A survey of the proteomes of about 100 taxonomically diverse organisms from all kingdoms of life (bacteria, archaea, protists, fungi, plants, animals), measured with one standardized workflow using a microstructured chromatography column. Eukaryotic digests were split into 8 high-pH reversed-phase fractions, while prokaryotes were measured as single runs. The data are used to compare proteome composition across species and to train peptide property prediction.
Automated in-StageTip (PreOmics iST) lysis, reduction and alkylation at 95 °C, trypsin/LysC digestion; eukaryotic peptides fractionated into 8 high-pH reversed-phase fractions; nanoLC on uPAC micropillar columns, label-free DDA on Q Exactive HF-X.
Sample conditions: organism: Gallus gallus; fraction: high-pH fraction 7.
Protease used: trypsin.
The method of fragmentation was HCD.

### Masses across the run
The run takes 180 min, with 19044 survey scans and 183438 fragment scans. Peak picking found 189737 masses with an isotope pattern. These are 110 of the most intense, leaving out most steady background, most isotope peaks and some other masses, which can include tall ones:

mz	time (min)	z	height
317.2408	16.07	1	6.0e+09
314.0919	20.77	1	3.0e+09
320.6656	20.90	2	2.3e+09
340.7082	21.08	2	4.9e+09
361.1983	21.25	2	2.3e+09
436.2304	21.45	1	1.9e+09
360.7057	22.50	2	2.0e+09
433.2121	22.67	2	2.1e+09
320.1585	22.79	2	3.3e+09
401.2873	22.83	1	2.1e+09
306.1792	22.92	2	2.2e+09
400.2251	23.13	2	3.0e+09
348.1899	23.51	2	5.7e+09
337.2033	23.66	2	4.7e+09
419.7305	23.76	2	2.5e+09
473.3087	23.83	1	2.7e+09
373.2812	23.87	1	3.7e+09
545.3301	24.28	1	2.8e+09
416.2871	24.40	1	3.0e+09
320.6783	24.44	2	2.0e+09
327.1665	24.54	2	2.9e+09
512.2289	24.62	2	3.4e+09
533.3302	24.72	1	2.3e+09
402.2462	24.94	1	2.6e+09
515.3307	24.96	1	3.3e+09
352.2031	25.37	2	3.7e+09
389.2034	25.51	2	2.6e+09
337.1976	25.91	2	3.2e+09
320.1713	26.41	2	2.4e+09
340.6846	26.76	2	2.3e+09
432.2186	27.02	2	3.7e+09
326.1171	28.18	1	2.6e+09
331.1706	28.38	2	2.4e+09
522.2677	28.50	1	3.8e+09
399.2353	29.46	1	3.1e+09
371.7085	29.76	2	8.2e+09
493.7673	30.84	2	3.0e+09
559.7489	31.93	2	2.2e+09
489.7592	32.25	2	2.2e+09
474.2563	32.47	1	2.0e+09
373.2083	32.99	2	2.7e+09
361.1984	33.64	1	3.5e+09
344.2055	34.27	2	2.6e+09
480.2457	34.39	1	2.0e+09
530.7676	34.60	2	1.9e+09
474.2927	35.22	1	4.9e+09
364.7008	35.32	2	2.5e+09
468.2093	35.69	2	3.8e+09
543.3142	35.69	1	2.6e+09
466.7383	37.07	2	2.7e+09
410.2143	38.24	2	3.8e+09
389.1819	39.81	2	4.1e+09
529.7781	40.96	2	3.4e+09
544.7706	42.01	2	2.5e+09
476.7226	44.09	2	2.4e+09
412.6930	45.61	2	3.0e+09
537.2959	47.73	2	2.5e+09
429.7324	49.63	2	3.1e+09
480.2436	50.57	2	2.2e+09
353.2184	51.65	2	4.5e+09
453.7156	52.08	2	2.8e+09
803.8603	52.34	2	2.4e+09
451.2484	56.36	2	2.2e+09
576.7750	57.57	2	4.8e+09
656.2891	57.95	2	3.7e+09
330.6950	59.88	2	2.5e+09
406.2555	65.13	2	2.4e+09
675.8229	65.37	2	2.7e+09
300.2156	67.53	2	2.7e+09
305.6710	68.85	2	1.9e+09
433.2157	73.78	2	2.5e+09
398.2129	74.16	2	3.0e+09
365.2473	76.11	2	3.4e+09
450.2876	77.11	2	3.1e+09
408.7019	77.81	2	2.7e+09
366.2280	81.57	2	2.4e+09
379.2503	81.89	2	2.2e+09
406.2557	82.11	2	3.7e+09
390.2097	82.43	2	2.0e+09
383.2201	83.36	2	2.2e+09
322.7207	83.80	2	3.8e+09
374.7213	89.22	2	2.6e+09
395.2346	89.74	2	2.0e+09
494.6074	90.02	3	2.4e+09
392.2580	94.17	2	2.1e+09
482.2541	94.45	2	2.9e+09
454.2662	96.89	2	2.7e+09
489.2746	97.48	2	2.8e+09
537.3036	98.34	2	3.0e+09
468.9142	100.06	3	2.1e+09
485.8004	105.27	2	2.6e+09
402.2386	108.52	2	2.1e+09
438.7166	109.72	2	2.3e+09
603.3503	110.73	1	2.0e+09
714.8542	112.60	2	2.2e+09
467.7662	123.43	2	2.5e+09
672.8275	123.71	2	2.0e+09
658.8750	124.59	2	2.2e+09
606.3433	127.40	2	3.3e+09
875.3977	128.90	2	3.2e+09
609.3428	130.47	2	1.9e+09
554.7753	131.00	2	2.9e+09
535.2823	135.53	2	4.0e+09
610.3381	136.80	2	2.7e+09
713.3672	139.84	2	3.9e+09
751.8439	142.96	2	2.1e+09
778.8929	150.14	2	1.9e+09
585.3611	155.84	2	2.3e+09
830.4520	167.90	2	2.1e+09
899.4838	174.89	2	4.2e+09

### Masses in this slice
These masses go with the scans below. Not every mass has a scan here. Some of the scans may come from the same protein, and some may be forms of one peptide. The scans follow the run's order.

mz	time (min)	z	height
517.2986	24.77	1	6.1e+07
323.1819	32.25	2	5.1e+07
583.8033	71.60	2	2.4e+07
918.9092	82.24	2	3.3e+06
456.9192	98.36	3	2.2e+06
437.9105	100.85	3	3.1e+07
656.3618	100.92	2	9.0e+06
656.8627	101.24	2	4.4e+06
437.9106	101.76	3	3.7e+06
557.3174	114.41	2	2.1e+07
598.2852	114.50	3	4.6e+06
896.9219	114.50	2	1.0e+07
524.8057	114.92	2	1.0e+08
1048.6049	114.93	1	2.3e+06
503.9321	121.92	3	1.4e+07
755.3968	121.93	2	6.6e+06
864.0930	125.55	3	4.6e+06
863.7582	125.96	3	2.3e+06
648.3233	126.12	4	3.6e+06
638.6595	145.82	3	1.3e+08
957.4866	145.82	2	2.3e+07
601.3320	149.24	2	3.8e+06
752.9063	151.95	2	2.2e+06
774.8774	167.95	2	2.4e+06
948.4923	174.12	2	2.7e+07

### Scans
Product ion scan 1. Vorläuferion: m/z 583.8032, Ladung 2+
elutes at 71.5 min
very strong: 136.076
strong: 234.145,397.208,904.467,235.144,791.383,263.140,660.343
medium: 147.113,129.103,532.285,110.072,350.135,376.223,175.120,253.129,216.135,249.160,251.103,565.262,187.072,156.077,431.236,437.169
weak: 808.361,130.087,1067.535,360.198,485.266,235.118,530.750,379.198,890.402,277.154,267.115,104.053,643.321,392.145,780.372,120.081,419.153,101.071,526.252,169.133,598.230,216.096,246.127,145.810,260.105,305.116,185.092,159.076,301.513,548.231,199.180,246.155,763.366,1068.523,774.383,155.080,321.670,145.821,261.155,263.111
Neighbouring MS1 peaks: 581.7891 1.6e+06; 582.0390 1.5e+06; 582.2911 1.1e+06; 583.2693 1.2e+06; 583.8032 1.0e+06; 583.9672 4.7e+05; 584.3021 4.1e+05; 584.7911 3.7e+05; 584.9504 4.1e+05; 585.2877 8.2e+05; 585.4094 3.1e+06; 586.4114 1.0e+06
Annotated peaks: y(1) (175.12), y(3) (360.20), y(4) (431.24), y(5) (532.29), y(6) (660.34), y(7) (791.38), y(8) (904.47), y(9) (1067.54), b(2) (263.14), b(3) (376.22), y(6)-NH3 (643.32), y(6)-H2O++ (321.67), a(2) (235.14), int(YL-CO) (249.16), int(MQ) (260.11), int(YL) (277.15), Imm-Q (101.07), Imm-M (104.05), Imm-Y (136.08)
Possible sequences: {"VYLMQTAGQR": "high, 99%"}

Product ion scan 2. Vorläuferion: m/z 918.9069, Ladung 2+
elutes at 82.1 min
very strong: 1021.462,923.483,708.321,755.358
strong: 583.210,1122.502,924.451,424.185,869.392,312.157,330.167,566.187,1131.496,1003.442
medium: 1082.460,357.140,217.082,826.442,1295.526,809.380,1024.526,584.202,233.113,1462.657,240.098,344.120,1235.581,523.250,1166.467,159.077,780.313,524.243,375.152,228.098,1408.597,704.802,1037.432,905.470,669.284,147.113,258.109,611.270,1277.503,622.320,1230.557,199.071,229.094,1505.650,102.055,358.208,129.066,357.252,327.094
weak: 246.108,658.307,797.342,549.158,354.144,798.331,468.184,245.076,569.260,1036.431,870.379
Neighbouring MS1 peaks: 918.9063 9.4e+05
Annotated peaks: y(2) (233.11), y(7) (658.31), y(8) (755.36), y(9) (870.38), y(15) (1462.66), b(2) (159.08), b(3) (246.11), b(4) (375.15), b(6) (569.26), b(11) (1082.46), b(16) (1505.65), b(3)-H2O (228.10), b(4)-H2O (357.14), Imm-E (102.06)
Possible sequences: {"SASEPPPTEADPPGGDVVD": "high, 99%"}

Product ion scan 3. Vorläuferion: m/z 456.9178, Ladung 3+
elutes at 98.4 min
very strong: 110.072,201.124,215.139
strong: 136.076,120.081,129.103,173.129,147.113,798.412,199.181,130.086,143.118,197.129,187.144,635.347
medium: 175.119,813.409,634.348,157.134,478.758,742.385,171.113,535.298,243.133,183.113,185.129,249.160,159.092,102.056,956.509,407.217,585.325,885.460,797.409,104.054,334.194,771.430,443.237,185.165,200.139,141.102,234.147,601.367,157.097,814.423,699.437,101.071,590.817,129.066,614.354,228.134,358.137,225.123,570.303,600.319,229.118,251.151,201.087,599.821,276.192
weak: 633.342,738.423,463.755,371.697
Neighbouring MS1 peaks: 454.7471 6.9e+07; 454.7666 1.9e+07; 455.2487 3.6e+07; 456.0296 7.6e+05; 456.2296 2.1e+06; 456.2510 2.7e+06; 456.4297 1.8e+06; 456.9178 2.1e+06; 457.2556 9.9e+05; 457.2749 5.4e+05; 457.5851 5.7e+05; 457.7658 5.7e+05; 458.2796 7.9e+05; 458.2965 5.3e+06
Annotated peaks: y(1) (175.12), y(6) (771.43), y(7) (885.46), y(7)++ (443.24), y(8) (956.51), y(8)++ (478.76), y(9)++ (535.30), y(10)++ (599.82), y(11)++ (635.35), b(2) (171.11), y(10)-H2O++ (590.82), a(2) (143.12), Imm-E (102.06), Imm-H (110.07), Imm-F (120.08), y(10)++ isotope (600.32)
Possible sequences: {"VAEIANAAH[Carbamidomethyl]FIR": "medium, 70%", "other": "very low, 30%"}

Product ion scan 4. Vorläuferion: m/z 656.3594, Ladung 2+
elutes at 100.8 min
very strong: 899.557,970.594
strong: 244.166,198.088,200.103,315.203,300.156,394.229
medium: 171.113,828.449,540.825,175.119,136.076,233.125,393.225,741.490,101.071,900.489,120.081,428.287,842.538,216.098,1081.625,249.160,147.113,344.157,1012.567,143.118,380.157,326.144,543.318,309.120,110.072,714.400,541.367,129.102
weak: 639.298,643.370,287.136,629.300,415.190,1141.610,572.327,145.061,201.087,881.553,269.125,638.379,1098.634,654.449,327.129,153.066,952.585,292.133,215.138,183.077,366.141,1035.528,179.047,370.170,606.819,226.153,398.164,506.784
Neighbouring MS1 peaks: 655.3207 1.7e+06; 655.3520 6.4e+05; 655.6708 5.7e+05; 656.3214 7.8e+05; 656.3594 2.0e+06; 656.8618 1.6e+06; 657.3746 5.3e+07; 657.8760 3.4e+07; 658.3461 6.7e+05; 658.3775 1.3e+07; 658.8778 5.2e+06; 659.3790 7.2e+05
Annotated peaks: y(1) (175.12), y(4) (572.33), y(5) (643.37), y(6) (714.40), y(7) (828.45), y(9) (1012.57), y(9)++ (506.78), y(10) (1141.61), y(11)++ (606.82), b(2) (171.11), b(3) (300.16), a(2) (143.12), Imm-H (110.07), Imm-F (120.08)
Possible sequences: {"VAEIANAAHFIR": "high, 99%"}

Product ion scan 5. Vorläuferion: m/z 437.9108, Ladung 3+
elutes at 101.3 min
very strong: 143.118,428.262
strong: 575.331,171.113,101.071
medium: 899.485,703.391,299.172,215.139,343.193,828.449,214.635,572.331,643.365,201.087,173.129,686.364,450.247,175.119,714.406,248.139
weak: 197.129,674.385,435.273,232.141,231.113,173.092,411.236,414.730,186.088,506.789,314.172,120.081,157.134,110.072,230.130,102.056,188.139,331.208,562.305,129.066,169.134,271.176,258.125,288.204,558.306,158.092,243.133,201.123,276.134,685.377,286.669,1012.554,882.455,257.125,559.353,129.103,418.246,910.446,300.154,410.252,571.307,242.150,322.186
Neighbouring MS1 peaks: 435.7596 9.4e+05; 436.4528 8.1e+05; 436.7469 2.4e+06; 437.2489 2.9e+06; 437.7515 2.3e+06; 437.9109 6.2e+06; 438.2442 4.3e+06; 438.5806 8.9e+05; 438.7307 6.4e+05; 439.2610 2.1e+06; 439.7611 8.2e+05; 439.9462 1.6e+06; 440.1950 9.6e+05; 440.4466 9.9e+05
The same neutral mass as scan 4, at another charge and at about the same time. Shared peaks include that scan's b(2), b(3), y(1), y(4), y(5), y(6), y(7) and y(9)++.
Annotated peaks: y(1) (175.12), y(2) (288.20), y(3) (435.27), y(4) (572.33), y(4)++ (286.67), y(5) (643.37), y(5)++ (322.19), y(6) (714.41), y(7) (828.45), y(7)++ (414.73), y(8) (899.49), y(8)++ (450.25), y(9)++ (506.79), y(10)++ (571.31), b(2) (171.11), b(3) (300.15), y(1)-NH3 (158.09), y(2)-NH3 (271.18), y(3)-NH3 (418.25), y(8)-NH3 (882.46), y(10)-H2O++ (562.31), a(2) (143.12), int(ANA) (257.13), int(IAN) (299.17), int(AEI) (314.17), Imm-E (102.06), Imm-H (110.07), Imm-F (120.08)
Possible sequences: {"VAEIANAAHFIR": "high, 99%"}

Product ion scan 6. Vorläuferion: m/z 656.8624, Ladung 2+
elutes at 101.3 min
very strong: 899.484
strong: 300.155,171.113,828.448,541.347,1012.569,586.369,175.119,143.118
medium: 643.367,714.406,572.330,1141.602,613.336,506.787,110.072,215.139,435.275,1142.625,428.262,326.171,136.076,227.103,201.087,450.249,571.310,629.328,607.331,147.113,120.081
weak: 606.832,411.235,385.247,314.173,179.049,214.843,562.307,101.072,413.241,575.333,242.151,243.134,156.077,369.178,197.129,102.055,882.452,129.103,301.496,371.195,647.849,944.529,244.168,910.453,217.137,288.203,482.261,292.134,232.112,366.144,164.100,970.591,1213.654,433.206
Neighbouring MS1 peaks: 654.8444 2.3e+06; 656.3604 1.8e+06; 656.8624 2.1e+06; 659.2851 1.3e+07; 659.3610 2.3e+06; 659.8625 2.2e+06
Annotated peaks: y(1) (175.12), y(2) (288.20), y(3) (435.28), y(4) (572.33), y(5) (643.37), y(6) (714.41), y(7) (828.45), y(8) (899.48), y(8)++ (450.25), y(9) (1012.57), y(9)++ (506.79), y(10) (1141.60), y(10)++ (571.31), y(11)++ (606.83), b(2) (171.11), b(3) (300.16), b(4) (413.24), y(8)-NH3 (882.45), y(10)-H2O++ (562.31), a(2) (143.12), a(4) (385.25), p-NH3++ (647.85), int(AE) (201.09), int(EI-CO) (215.14), int(EI) (243.13), int(AEI) (314.17), Imm-E (102.06), Imm-H (110.07), Imm-F (120.08), y(11)++ isotope (607.33)
Possible sequences: {"VAEIANAAHFIR via the M+1 peak": "high, 99%"}

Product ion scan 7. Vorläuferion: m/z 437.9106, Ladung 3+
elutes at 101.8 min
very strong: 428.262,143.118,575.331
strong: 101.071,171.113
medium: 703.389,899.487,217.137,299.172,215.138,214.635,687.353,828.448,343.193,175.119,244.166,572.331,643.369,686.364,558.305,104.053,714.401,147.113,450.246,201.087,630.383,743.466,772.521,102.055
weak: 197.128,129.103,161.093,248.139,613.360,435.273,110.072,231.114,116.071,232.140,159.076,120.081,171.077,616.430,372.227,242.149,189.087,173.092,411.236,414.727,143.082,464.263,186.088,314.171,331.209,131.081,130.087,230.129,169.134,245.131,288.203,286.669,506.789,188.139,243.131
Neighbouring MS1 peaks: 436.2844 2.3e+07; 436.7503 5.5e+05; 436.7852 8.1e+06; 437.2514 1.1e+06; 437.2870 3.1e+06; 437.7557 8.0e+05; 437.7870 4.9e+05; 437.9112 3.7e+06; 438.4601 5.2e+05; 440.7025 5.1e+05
The same precursor as scan 5. Shared peaks include that scan's y(4)++, y(5), y(6), y(7), y(7)++, y(8), y(8)++ and y(9)++.
Annotated peaks: y(1) (175.12), y(2) (288.20), y(3) (435.27), y(4) (572.33), y(4)++ (286.67), y(5) (643.37), y(6) (714.40), y(7) (828.45), y(7)++ (414.73), y(8) (899.49), y(8)++ (450.25), y(9)++ (506.79), b(2) (171.11), a(2) (143.12), int(IAN) (299.17), int(AEI) (314.17), Imm-E (102.06), Imm-H (110.07), Imm-F (120.08)
Possible sequences: {"VAEIANAAHFIR": "high, 99%"}

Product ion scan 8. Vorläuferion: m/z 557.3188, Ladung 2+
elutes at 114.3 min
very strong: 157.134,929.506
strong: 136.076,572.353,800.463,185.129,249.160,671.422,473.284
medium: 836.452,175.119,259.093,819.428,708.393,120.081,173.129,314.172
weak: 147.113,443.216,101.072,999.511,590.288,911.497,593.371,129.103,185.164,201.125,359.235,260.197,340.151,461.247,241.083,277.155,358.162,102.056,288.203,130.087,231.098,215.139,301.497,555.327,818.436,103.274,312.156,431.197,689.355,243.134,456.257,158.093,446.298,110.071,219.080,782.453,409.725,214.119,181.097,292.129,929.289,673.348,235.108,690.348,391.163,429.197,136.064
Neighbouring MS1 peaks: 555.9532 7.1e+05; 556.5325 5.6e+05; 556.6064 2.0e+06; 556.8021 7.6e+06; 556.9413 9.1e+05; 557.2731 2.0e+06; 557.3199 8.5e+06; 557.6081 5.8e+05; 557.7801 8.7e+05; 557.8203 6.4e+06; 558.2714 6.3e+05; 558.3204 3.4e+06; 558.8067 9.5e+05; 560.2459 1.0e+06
Annotated peaks: y(1) (175.12), y(2) (288.20), y(4) (473.28), y(5) (572.35), y(6) (671.42), y(7) (800.46), y(8) (929.51), b(2) (185.13), b(3) (314.17), b(4) (443.22), y(1)-NH3 (158.09), y(4)-NH3 (456.26), y(5)-NH3 (555.33), y(7)-H2O (782.45), y(8)-H2O (911.50), a(2) (157.13), int(VN) (214.12), int(IE-CO) (215.14), int(EE-CO) (231.10), int(EE-H2O) (241.08), int(IE) (243.13), int(EE) (259.09), int(EEV-H2O) (340.15), int(EEV) (358.16), Imm-E (102.06)
Possible sequences: {"AIEEVVNALR": "high, 99%"}
Likely also present: LYQDFSVLK (2+), giving y(1) (147.11), y(2) (260.20), b(2) (277.16), y(4) (446.30), y(6) (708.39), y(7) (836.45), y(8) (999.51)

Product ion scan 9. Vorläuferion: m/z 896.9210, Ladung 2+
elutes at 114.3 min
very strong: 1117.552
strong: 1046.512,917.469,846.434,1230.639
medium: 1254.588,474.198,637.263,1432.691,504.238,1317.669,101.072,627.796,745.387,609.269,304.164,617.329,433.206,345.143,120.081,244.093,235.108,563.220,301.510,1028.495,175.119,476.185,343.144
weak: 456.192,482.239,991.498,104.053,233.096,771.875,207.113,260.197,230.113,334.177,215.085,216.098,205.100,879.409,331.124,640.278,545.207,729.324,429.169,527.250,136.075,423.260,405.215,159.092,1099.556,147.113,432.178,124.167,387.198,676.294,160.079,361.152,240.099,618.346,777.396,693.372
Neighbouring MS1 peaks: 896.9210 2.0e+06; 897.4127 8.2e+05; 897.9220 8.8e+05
Annotated peaks: y(1) (175.12), y(2) (304.16), y(3) (433.21), y(4) (504.24), y(5) (617.33), y(6) (745.39), y(7) (846.43), y(8) (917.47), y(9) (1046.51), y(10) (1117.55), y(11) (1230.64), y(12) (1317.67), y(13) (1432.69), b(2) (233.10), b(3) (361.15), b(4) (476.19), b(5) (563.22), b(6) (676.29), y(9)-H2O (1028.50), y(10)-H2O (1099.56), y(14)-H2O++ (771.88), b(2)-H2O (215.09), b(3)-H2O (343.14), b(5)-H2O (545.21), b(7)-H2O (729.32), a(2) (205.10), int(QD-CO) (216.10), int(TQ) (230.11), int(QD) (244.09), int(QDS) (331.12), int(TQD) (345.14), Imm-Q (101.07), Imm-M (104.05)
Possible sequences: {"MTQDSLAEATQLAEER": "high, 99%"}

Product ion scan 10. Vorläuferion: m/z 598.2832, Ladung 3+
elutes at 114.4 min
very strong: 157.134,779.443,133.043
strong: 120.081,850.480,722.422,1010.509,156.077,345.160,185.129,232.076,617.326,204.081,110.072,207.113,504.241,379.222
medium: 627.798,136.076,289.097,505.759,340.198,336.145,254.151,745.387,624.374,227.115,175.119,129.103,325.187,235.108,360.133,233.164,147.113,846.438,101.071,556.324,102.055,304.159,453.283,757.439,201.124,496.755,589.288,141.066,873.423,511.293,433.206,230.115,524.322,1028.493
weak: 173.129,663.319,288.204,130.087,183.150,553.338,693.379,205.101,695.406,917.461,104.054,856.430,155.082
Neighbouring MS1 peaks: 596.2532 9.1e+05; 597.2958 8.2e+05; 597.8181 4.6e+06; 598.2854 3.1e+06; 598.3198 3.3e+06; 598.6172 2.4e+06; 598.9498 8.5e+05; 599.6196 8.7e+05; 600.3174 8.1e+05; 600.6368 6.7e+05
The same neutral mass as scan 9, in a different charge state and at about the same time. Recurring here: that scan's y(1), y(2), y(3), y(4), y(5), y(6), y(7) and y(8).
Annotated peaks: y(1) (175.12), y(2) (304.16), y(3) (433.21), y(4) (504.24), y(5) (617.33), y(6) (745.39), y(7) (846.44), y(8) (917.46), y(9)-H2O (1028.49), a(2) (205.10), Imm-Q (101.07), Imm-E (102.06), Imm-M (104.05)
Possible sequences: {"MTQDSLAEATQLAEER": "fairly high, 90%"}

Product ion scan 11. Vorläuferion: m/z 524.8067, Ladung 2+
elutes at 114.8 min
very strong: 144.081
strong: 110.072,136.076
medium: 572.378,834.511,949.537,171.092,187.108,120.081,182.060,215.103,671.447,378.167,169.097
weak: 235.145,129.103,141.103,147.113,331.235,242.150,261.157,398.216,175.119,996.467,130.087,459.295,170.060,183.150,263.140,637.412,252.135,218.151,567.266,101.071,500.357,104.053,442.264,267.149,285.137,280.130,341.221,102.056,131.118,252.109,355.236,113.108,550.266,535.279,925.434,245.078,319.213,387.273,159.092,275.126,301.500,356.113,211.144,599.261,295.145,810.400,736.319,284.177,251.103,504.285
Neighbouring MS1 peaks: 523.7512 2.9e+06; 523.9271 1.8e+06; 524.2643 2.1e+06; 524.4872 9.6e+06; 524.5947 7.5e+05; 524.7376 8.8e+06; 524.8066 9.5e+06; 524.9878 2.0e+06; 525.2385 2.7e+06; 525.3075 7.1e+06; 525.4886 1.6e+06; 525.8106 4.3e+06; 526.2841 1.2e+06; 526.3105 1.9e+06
Annotated peaks: y(1) (147.11), y(2) (218.15), y(3) (331.24), y(4) (459.30), y(5) (572.38), y(6) (671.45), y(7) (834.51), y(8) (949.54), b(2) (215.10), b(3) (378.17), y(1)-H2O (129.10), y(1)-NH3 (130.09), y(4)-NH3 (442.26), a(2) (187.11), int(VLQ) (341.22), int(LQL) (355.24), int(YVLQ) (504.29), Imm-Q (101.07), Imm-Y (136.08)
Possible sequences: {"VDYVLQLAK": "high, 99%"}

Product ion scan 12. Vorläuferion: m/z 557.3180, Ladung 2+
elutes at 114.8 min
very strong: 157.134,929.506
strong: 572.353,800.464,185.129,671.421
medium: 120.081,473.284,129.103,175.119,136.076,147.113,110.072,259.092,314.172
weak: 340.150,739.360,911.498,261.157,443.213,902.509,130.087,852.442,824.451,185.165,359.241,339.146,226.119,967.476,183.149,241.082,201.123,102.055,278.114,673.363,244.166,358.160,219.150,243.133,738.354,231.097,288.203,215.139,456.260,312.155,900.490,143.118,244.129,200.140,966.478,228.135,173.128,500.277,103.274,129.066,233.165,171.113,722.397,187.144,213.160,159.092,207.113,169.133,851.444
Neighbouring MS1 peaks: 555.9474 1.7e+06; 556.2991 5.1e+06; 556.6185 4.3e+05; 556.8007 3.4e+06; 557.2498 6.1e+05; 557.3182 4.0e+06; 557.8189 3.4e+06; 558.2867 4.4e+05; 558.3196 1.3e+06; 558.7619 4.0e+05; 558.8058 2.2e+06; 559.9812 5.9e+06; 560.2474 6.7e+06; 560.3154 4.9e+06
The same precursor as scan 8. Recurring here: scan 8's b(4), y(1), y(2), y(4), y(5), y(6), y(7) and y(8).
Annotated peaks: y(1) (175.12), y(2) (288.20), y(3) (359.24), y(4) (473.28), y(5) (572.35), y(6) (671.42), y(7) (800.46), y(8) (929.51), b(2) (185.13), b(3) (314.17), b(4) (443.21), y(4)-NH3 (456.26), y(8)-H2O (911.50), a(2) (157.13), int(IE-CO) (215.14), int(EE-CO) (231.10), int(EE-H2O) (241.08), int(IE) (243.13), int(EE) (259.09), int(EEV-H2O) (340.15), int(EEV) (358.16), Imm-E (102.06)
Possible sequences: {"AIEEVVNALR": "high, 99%"}

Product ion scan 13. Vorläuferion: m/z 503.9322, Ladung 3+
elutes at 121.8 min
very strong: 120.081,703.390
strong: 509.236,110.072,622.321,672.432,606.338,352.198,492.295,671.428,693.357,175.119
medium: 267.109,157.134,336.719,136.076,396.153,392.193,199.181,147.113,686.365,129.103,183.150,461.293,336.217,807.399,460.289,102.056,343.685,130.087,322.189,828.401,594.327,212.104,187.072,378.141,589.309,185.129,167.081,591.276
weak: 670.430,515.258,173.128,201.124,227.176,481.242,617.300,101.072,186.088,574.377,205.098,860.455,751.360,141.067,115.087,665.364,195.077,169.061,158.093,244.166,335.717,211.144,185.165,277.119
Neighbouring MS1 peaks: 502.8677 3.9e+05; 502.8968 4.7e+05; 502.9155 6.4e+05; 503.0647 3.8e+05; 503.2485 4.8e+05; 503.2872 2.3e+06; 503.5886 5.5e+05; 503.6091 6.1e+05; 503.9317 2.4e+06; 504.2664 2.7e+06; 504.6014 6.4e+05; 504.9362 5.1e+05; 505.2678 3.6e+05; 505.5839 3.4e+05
Annotated peaks: y(1) (175.12), y(2) (322.19), y(4) (492.30), y(5) (606.34), y(6) (703.39), y(6)++ (352.20), b(2) (267.11), b(3) (396.15), b(4) (509.24), b(5) (622.32), b(6) (693.36), b(7) (807.40), y(1)-NH3 (158.09), y(5)-NH3 (589.31), y(6)-NH3 (686.37), y(6)-NH3++ (343.69), b(3)-H2O (378.14), a(4) (481.24), a(5) (594.33), a(6) (665.36), int(LA-CO) (157.13), int(LA) (185.13), int(AN) (186.09), int(LL-CO) (199.18), int(NP) (212.10), int(LL) (227.18), Imm-E (102.06), Imm-H (110.07), Imm-F (120.08)
Possible sequences: {"HEELLANPNGLFR": "high, 99%"}

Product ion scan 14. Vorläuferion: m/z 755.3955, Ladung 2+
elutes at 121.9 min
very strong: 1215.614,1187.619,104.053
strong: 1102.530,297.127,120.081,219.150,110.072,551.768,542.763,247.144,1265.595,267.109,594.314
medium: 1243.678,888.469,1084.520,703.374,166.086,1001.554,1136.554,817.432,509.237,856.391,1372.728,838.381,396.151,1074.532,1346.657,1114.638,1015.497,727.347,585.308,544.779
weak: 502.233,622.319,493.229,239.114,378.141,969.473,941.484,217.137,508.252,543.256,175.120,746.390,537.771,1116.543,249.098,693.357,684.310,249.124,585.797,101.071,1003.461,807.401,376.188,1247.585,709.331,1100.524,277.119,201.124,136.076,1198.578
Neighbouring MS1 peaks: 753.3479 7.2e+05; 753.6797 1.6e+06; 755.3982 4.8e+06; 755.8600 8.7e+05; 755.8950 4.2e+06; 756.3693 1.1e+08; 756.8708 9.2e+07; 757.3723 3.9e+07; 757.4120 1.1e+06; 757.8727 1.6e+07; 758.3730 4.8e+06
Same neutral mass as scan 13, at another charge and at about the same time. The peaks in common include that scan's b(2), b(3), b(4), b(5), b(6), b(7) and y(1).
Annotated peaks: y(1) (175.12), y(7) (817.43), y(8) (888.47), y(9) (1001.55), y(10) (1114.64), y(11) (1243.68), y(12) (1372.73), b(2) (267.11), b(3) (396.15), b(4) (509.24), b(5) (622.32), b(6) (693.36), b(7) (807.40), b(2)-H2O (249.10), b(3)-H2O (378.14), b(11)-H2O++ (585.80), a(2) (239.11), p-H2O++ (746.39), Imm-H (110.07), Imm-F (120.08)
Possible sequences: {"HEELLANPNGLFR": "high, 99%"}

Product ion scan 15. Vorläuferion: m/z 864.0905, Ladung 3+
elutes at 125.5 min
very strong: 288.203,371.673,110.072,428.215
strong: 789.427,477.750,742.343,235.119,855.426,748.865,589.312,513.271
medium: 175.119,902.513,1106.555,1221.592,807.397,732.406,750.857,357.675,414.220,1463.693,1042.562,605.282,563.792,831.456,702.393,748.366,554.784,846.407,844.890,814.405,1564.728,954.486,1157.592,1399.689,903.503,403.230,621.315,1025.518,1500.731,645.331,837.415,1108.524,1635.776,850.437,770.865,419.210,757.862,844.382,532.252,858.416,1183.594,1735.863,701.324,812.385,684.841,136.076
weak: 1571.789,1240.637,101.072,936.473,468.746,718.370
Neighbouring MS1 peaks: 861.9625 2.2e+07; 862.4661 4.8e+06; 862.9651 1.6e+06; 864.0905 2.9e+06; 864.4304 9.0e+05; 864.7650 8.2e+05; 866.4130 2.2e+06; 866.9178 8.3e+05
Annotated peaks: y(1) (175.12), y(2) (288.20), y(3) (403.23), y(4) (589.31), y(5) (702.39), y(6) (789.43), y(7) (902.51), y(9) (1106.56), y(10) (1221.59), y(13) (1463.69), y(14) (1564.73), y(15) (1635.78), b(2) (235.12), b(5) (605.28), b(6) (742.34), b(6)++ (371.67), b(7) (855.43), b(7)++ (428.22), b(8) (954.49), b(8)++ (477.75), b(9) (1025.52), b(9)++ (513.27), b(10)++ (563.79), b(11) (1183.59), b(12) (1240.64), b(13)++ (684.84), b(15)++ (770.87), b(16)++ (844.38), y(9)-CH4SO (1042.56), y(10)-CH4SO (1157.59), y(13)-CH4SO (1399.69), y(15)-CH4SO (1571.79), b(7)-H2O (837.42), b(7)-H2O++ (419.21), b(8)-H2O (936.47), b(8)-H2O++ (468.75), b(10)-H2O++ (554.78), Imm-Q (101.07), Imm-H (110.07), b(16)++ isotope (844.89)
Possible sequences: {"HPNQQHIVATGGQDGM[Oxidation]LSIWDIR via the M+1 peak": "high, 99%"}

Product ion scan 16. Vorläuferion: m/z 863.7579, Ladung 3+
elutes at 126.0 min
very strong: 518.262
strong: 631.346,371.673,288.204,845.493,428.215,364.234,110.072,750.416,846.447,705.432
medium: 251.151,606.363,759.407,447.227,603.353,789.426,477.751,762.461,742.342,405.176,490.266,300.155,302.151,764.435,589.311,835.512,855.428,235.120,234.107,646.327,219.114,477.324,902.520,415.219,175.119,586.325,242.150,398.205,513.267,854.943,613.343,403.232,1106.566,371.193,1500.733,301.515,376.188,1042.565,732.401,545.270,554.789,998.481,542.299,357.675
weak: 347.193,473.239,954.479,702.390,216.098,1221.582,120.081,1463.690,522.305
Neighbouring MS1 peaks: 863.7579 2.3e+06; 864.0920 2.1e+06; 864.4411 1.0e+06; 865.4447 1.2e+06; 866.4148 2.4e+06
Annotated peaks: y(1) (175.12), y(2) (288.20), y(3) (403.23), y(4) (589.31), y(5) (702.39), y(6) (789.43), y(7) (902.52), y(9) (1106.57), y(10) (1221.58), y(13) (1463.69), b(2) (235.12), b(6) (742.34), b(6)++ (371.67), b(7) (855.43), b(7)++ (428.22), b(8) (954.48), b(8)++ (477.75), b(9)++ (513.27), y(9)-CH4SO (1042.57), y(9)-NH3++ (545.27), b(10)-H2O++ (554.79), int(TGG) (216.10), Imm-H (110.07)
Possible sequences: {"HPNQQHIVATGGQDGM[Oxidation]LSIWDIR": "high, 99%"}

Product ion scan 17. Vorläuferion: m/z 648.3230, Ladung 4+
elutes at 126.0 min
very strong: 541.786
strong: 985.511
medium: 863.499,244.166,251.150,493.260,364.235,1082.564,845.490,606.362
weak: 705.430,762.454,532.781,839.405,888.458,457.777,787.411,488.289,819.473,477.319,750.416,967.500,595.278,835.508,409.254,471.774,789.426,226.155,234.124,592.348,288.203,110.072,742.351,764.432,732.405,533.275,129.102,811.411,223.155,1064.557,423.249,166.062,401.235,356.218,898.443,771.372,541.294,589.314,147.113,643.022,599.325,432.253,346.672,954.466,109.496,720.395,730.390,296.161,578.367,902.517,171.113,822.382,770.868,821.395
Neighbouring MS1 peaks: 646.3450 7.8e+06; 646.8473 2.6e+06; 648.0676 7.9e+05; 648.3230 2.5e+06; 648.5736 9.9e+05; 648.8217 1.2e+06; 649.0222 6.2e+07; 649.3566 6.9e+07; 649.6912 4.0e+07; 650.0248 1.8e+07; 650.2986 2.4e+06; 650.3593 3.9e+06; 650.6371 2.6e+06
Annotated peaks: y(2) (288.20), y(4) (589.31), y(6) (789.43), y(7) (902.52), b(6) (742.35), b(15)++ (770.87), Imm-H (110.07), b(15)++ isotope (771.37)
Possible sequences: {"HPNQQHIVATGGQDGM[Oxidation]LSIWDIR via the M+1 peak": "medium, 65%", "other": "very low, 35%"}

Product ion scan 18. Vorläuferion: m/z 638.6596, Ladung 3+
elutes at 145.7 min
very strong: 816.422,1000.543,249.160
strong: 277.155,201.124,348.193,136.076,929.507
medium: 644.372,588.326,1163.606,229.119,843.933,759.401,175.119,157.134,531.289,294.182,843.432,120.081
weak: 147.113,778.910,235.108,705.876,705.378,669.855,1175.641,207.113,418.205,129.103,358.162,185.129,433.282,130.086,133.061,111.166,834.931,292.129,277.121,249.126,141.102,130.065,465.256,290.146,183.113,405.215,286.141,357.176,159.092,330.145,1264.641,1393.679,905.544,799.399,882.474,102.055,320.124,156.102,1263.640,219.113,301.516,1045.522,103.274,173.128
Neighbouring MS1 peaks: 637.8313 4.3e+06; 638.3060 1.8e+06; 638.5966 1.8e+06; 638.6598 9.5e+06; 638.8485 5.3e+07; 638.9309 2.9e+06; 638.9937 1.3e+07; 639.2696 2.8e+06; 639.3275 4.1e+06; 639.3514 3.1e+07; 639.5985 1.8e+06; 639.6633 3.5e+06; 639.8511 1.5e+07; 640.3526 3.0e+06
Annotated peaks: y(1) (147.11), y(2) (294.18), y(10) (1175.64), y(10)++ (588.33), y(11)++ (669.86), y(12)++ (705.38), y(13)++ (778.91), y(14)++ (843.43), b(2) (229.12), b(3) (358.16), y(1)-H2O (129.10), y(1)-NH3 (130.09), y(2)-NH3 (277.16), y(9)-NH3++ (531.29), a(2) (201.12), int(SIF) (348.19), Imm-E (102.06), Imm-F (120.08), Imm-Y (136.08), y(12)++ isotope (705.88), y(14)++ isotope (843.93)
Possible sequences: {"DIEFAYPTRPETSIFK": "fairly high, 90%"}

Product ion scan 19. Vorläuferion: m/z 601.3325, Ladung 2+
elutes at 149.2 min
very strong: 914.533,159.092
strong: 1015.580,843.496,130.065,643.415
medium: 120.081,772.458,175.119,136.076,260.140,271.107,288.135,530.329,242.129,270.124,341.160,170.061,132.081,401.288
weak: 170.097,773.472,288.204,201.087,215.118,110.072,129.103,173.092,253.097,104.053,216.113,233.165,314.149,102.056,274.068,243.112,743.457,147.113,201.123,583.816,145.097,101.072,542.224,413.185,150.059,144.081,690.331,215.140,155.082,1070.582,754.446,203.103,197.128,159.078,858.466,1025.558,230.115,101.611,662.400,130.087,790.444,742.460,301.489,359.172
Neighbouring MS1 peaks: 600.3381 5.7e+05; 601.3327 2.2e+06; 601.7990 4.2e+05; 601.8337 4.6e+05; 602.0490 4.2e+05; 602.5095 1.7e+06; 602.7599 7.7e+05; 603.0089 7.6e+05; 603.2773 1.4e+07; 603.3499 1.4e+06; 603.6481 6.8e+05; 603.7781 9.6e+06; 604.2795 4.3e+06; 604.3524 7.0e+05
Annotated peaks: y(1) (175.12), y(2) (288.20), y(3) (401.29), y(4) (530.33), y(5) (643.42), y(6) (772.46), y(7) (843.50), y(8) (914.53), y(9) (1015.58), b(2) (288.14), b(3) (359.17), y(6)-H2O (754.45), b(2)-H2O (270.12), b(3)-H2O (341.16), a(2) (260.14), int(TA-CO) (145.10), int(TA-H2O) (155.08), int(TA) (173.09), int(AE) (201.09), Imm-E (102.06), Imm-W (159.09)
Possible sequences: {"WTAAELELLR": "high, 99%"}

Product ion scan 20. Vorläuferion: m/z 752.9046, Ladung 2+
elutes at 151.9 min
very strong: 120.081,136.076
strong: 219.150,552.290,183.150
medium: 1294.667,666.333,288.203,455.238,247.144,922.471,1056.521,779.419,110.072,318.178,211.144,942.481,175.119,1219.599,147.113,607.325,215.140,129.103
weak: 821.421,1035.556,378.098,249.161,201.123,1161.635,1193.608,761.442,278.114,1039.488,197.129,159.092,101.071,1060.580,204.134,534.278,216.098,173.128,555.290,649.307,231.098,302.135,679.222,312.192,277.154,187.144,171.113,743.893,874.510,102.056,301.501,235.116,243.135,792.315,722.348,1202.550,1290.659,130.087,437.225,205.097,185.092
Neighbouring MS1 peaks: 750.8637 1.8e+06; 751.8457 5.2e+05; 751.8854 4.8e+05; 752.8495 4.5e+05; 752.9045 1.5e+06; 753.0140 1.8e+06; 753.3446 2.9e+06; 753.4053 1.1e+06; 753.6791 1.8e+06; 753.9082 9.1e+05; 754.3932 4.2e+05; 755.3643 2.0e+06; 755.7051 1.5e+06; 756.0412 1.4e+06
Annotated peaks: y(1) (175.12), y(2) (288.20), y(5) (607.33), y(6) (722.35), y(7) (821.42), y(8) (922.47), y(9) (1035.56), y(11) (1193.61), y(12) (1294.67), b(2) (211.14), b(3) (312.19), a(2) (183.15), p-H2O++ (743.89), Imm-F (120.08)
Possible sequences: {"PITGTITVDGFDIR": "high, 99%"}

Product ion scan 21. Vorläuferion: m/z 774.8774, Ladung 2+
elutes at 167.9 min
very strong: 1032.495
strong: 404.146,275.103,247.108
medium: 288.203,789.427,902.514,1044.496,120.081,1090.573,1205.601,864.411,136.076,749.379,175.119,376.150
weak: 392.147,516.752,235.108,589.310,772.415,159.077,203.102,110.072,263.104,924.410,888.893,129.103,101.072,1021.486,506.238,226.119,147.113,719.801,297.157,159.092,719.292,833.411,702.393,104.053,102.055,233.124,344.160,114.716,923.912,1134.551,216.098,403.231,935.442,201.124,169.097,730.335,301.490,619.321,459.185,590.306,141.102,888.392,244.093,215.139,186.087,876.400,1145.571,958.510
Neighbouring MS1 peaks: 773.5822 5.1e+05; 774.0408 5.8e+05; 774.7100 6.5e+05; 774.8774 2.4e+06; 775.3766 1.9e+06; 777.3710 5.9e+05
Against scan 16, the neutral mass is about 1040.51 Da lighter. The peaks in common include scan 16's y(1), y(2), y(3), y(4), y(5), y(6) and y(7).
Annotated peaks: y(1) (175.12), y(2) (288.20), y(3) (403.23), y(4) (589.31), y(5) (702.39), y(6) (789.43), y(7) (902.51), y(9) (1090.57), y(10) (1205.60), b(2) (159.08), b(3) (216.10), b(4) (344.16), b(5) (459.19), Imm-Q (101.07), Imm-M (104.05), Imm-W (159.09)
Possible sequences: {"TGGQDGMLSIWDIR": "high, 99%"}

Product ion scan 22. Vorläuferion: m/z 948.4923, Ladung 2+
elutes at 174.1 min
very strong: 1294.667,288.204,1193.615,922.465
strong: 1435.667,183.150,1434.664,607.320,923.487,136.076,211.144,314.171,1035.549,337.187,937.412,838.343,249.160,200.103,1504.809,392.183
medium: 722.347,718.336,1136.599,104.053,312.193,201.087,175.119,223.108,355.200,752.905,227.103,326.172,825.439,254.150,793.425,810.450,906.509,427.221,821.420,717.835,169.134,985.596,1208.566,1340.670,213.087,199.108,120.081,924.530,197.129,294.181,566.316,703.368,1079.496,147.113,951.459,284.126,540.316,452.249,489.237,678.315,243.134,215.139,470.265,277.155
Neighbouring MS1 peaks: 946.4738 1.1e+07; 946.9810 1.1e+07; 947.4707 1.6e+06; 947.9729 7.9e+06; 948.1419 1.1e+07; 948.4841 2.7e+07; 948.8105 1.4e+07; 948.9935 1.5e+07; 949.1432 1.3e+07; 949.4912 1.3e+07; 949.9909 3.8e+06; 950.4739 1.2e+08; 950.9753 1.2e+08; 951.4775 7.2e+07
Relative to scan 20, the neutral mass is about 391.18 Da heavier. Recurring here: that scan's y(2), y(5), y(6), y(7), y(8), y(9), y(11) and y(12). Shifted by that mass: scan 20's b(3) to 703.37 (b(6) here).
Annotated peaks: y(1) (175.12), y(2) (288.20), y(5) (607.32), y(6) (722.35), y(7) (821.42), y(8) (922.47), y(9) (1035.55), y(10) (1136.60), y(11) (1193.62), y(12) (1294.67), y(14) (1504.81), y(14)++ (752.91), b(2) (277.16), b(3) (392.18), b(4) (489.24), b(6) (703.37), a(2) (249.16), int(PI-CO) (183.15), int(IT-H2O) (197.13), int(PI) (211.14), int(DP) (213.09), int(IT) (215.14), int(PIT-H2O) (294.18), int(PIT) (312.19), int(DPI) (326.17), int(DPIT) (427.22), int(PITGT) (470.27), Imm-F (120.08), Imm-Y (136.08)
Possible sequences: {"LYDPITGTITVDGFDIR": "high, 99%"}

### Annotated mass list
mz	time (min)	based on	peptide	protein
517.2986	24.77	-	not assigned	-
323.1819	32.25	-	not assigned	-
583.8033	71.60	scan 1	VYLMQTAGQR	ABCB10
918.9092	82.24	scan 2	SASEPPPTEADPPGGDVVD	CUNH17orf49
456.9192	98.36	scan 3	VAEIANAAH[Carbamidomethyl]FIR (uncertain)	ABCB10, if the peptide is right
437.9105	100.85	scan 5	VAEIANAAHFIR	ABCB10
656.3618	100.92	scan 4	VAEIANAAHFIR	ABCB10
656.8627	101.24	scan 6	VAEIANAAHFIR via the M+1 peak	ABCB10
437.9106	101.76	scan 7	VAEIANAAHFIR	ABCB10
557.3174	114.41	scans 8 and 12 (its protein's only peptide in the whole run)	AIEEVVNALR	NANP (rests on one peptide)
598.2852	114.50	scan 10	MTQDSLAEATQLAEER	ABCB10
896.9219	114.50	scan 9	MTQDSLAEATQLAEER	ABCB10
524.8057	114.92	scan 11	VDYVLQLAK	ABCB10
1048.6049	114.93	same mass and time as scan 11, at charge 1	VDYVLQLAK	ABCB10
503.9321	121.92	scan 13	HEELLANPNGLFR	ABCB10
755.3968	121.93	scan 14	HEELLANPNGLFR	ABCB10
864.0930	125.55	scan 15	HPNQQHIVATGGQDGM[Oxidation]LSIWDIR via the M+1 peak	NUP43
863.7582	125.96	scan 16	HPNQQHIVATGGQDGM[Oxidation]LSIWDIR	NUP43
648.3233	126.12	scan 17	HPNQQHIVATGGQDGM[Oxidation]LSIWDIR via the M+1 peak (uncertain)	NUP43, if the peptide is right
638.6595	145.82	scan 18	DIEFAYPTRPETSIFK	ABCB10
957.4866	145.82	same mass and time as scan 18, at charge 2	DIEFAYPTRPETSIFK	ABCB10
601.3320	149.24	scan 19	WTAAELELLR	CUNH17orf49
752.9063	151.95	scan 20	PITGTITVDGFDIR	ABCB10
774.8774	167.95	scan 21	TGGQDGMLSIWDIR	NUP43
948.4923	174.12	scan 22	LYDPITGTITVDGFDIR	ABCB10

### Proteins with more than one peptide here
- Scans 1, 4, 5, 6, 7, 9, 10, 11, 13, 14, 18, 20 and 22: 8 peptides of ATP-binding cassette sub-family B member 10, mitochondrial (ABCB10, A0A8V0XY06). These scans cover residues 180-189, 289-304, 328-336, 443-458, 490-506, 553-564 and 662-674 of its 705 residues. Scan 3 may belong here too.
- Scans 2 and 19: 2 peptides of Myb-like domain-containing protein (CUNH17orf49, A0A8V0X7S9). These scans cover residues 245-254 and 330-348 of its 366 residues.
- Scans 15, 16 and 21: 2 peptides of Nucleoporin 43 (NUP43, E1C370). These scans cover residues 225-247 of its 374 residues. Scan 17 may belong here too.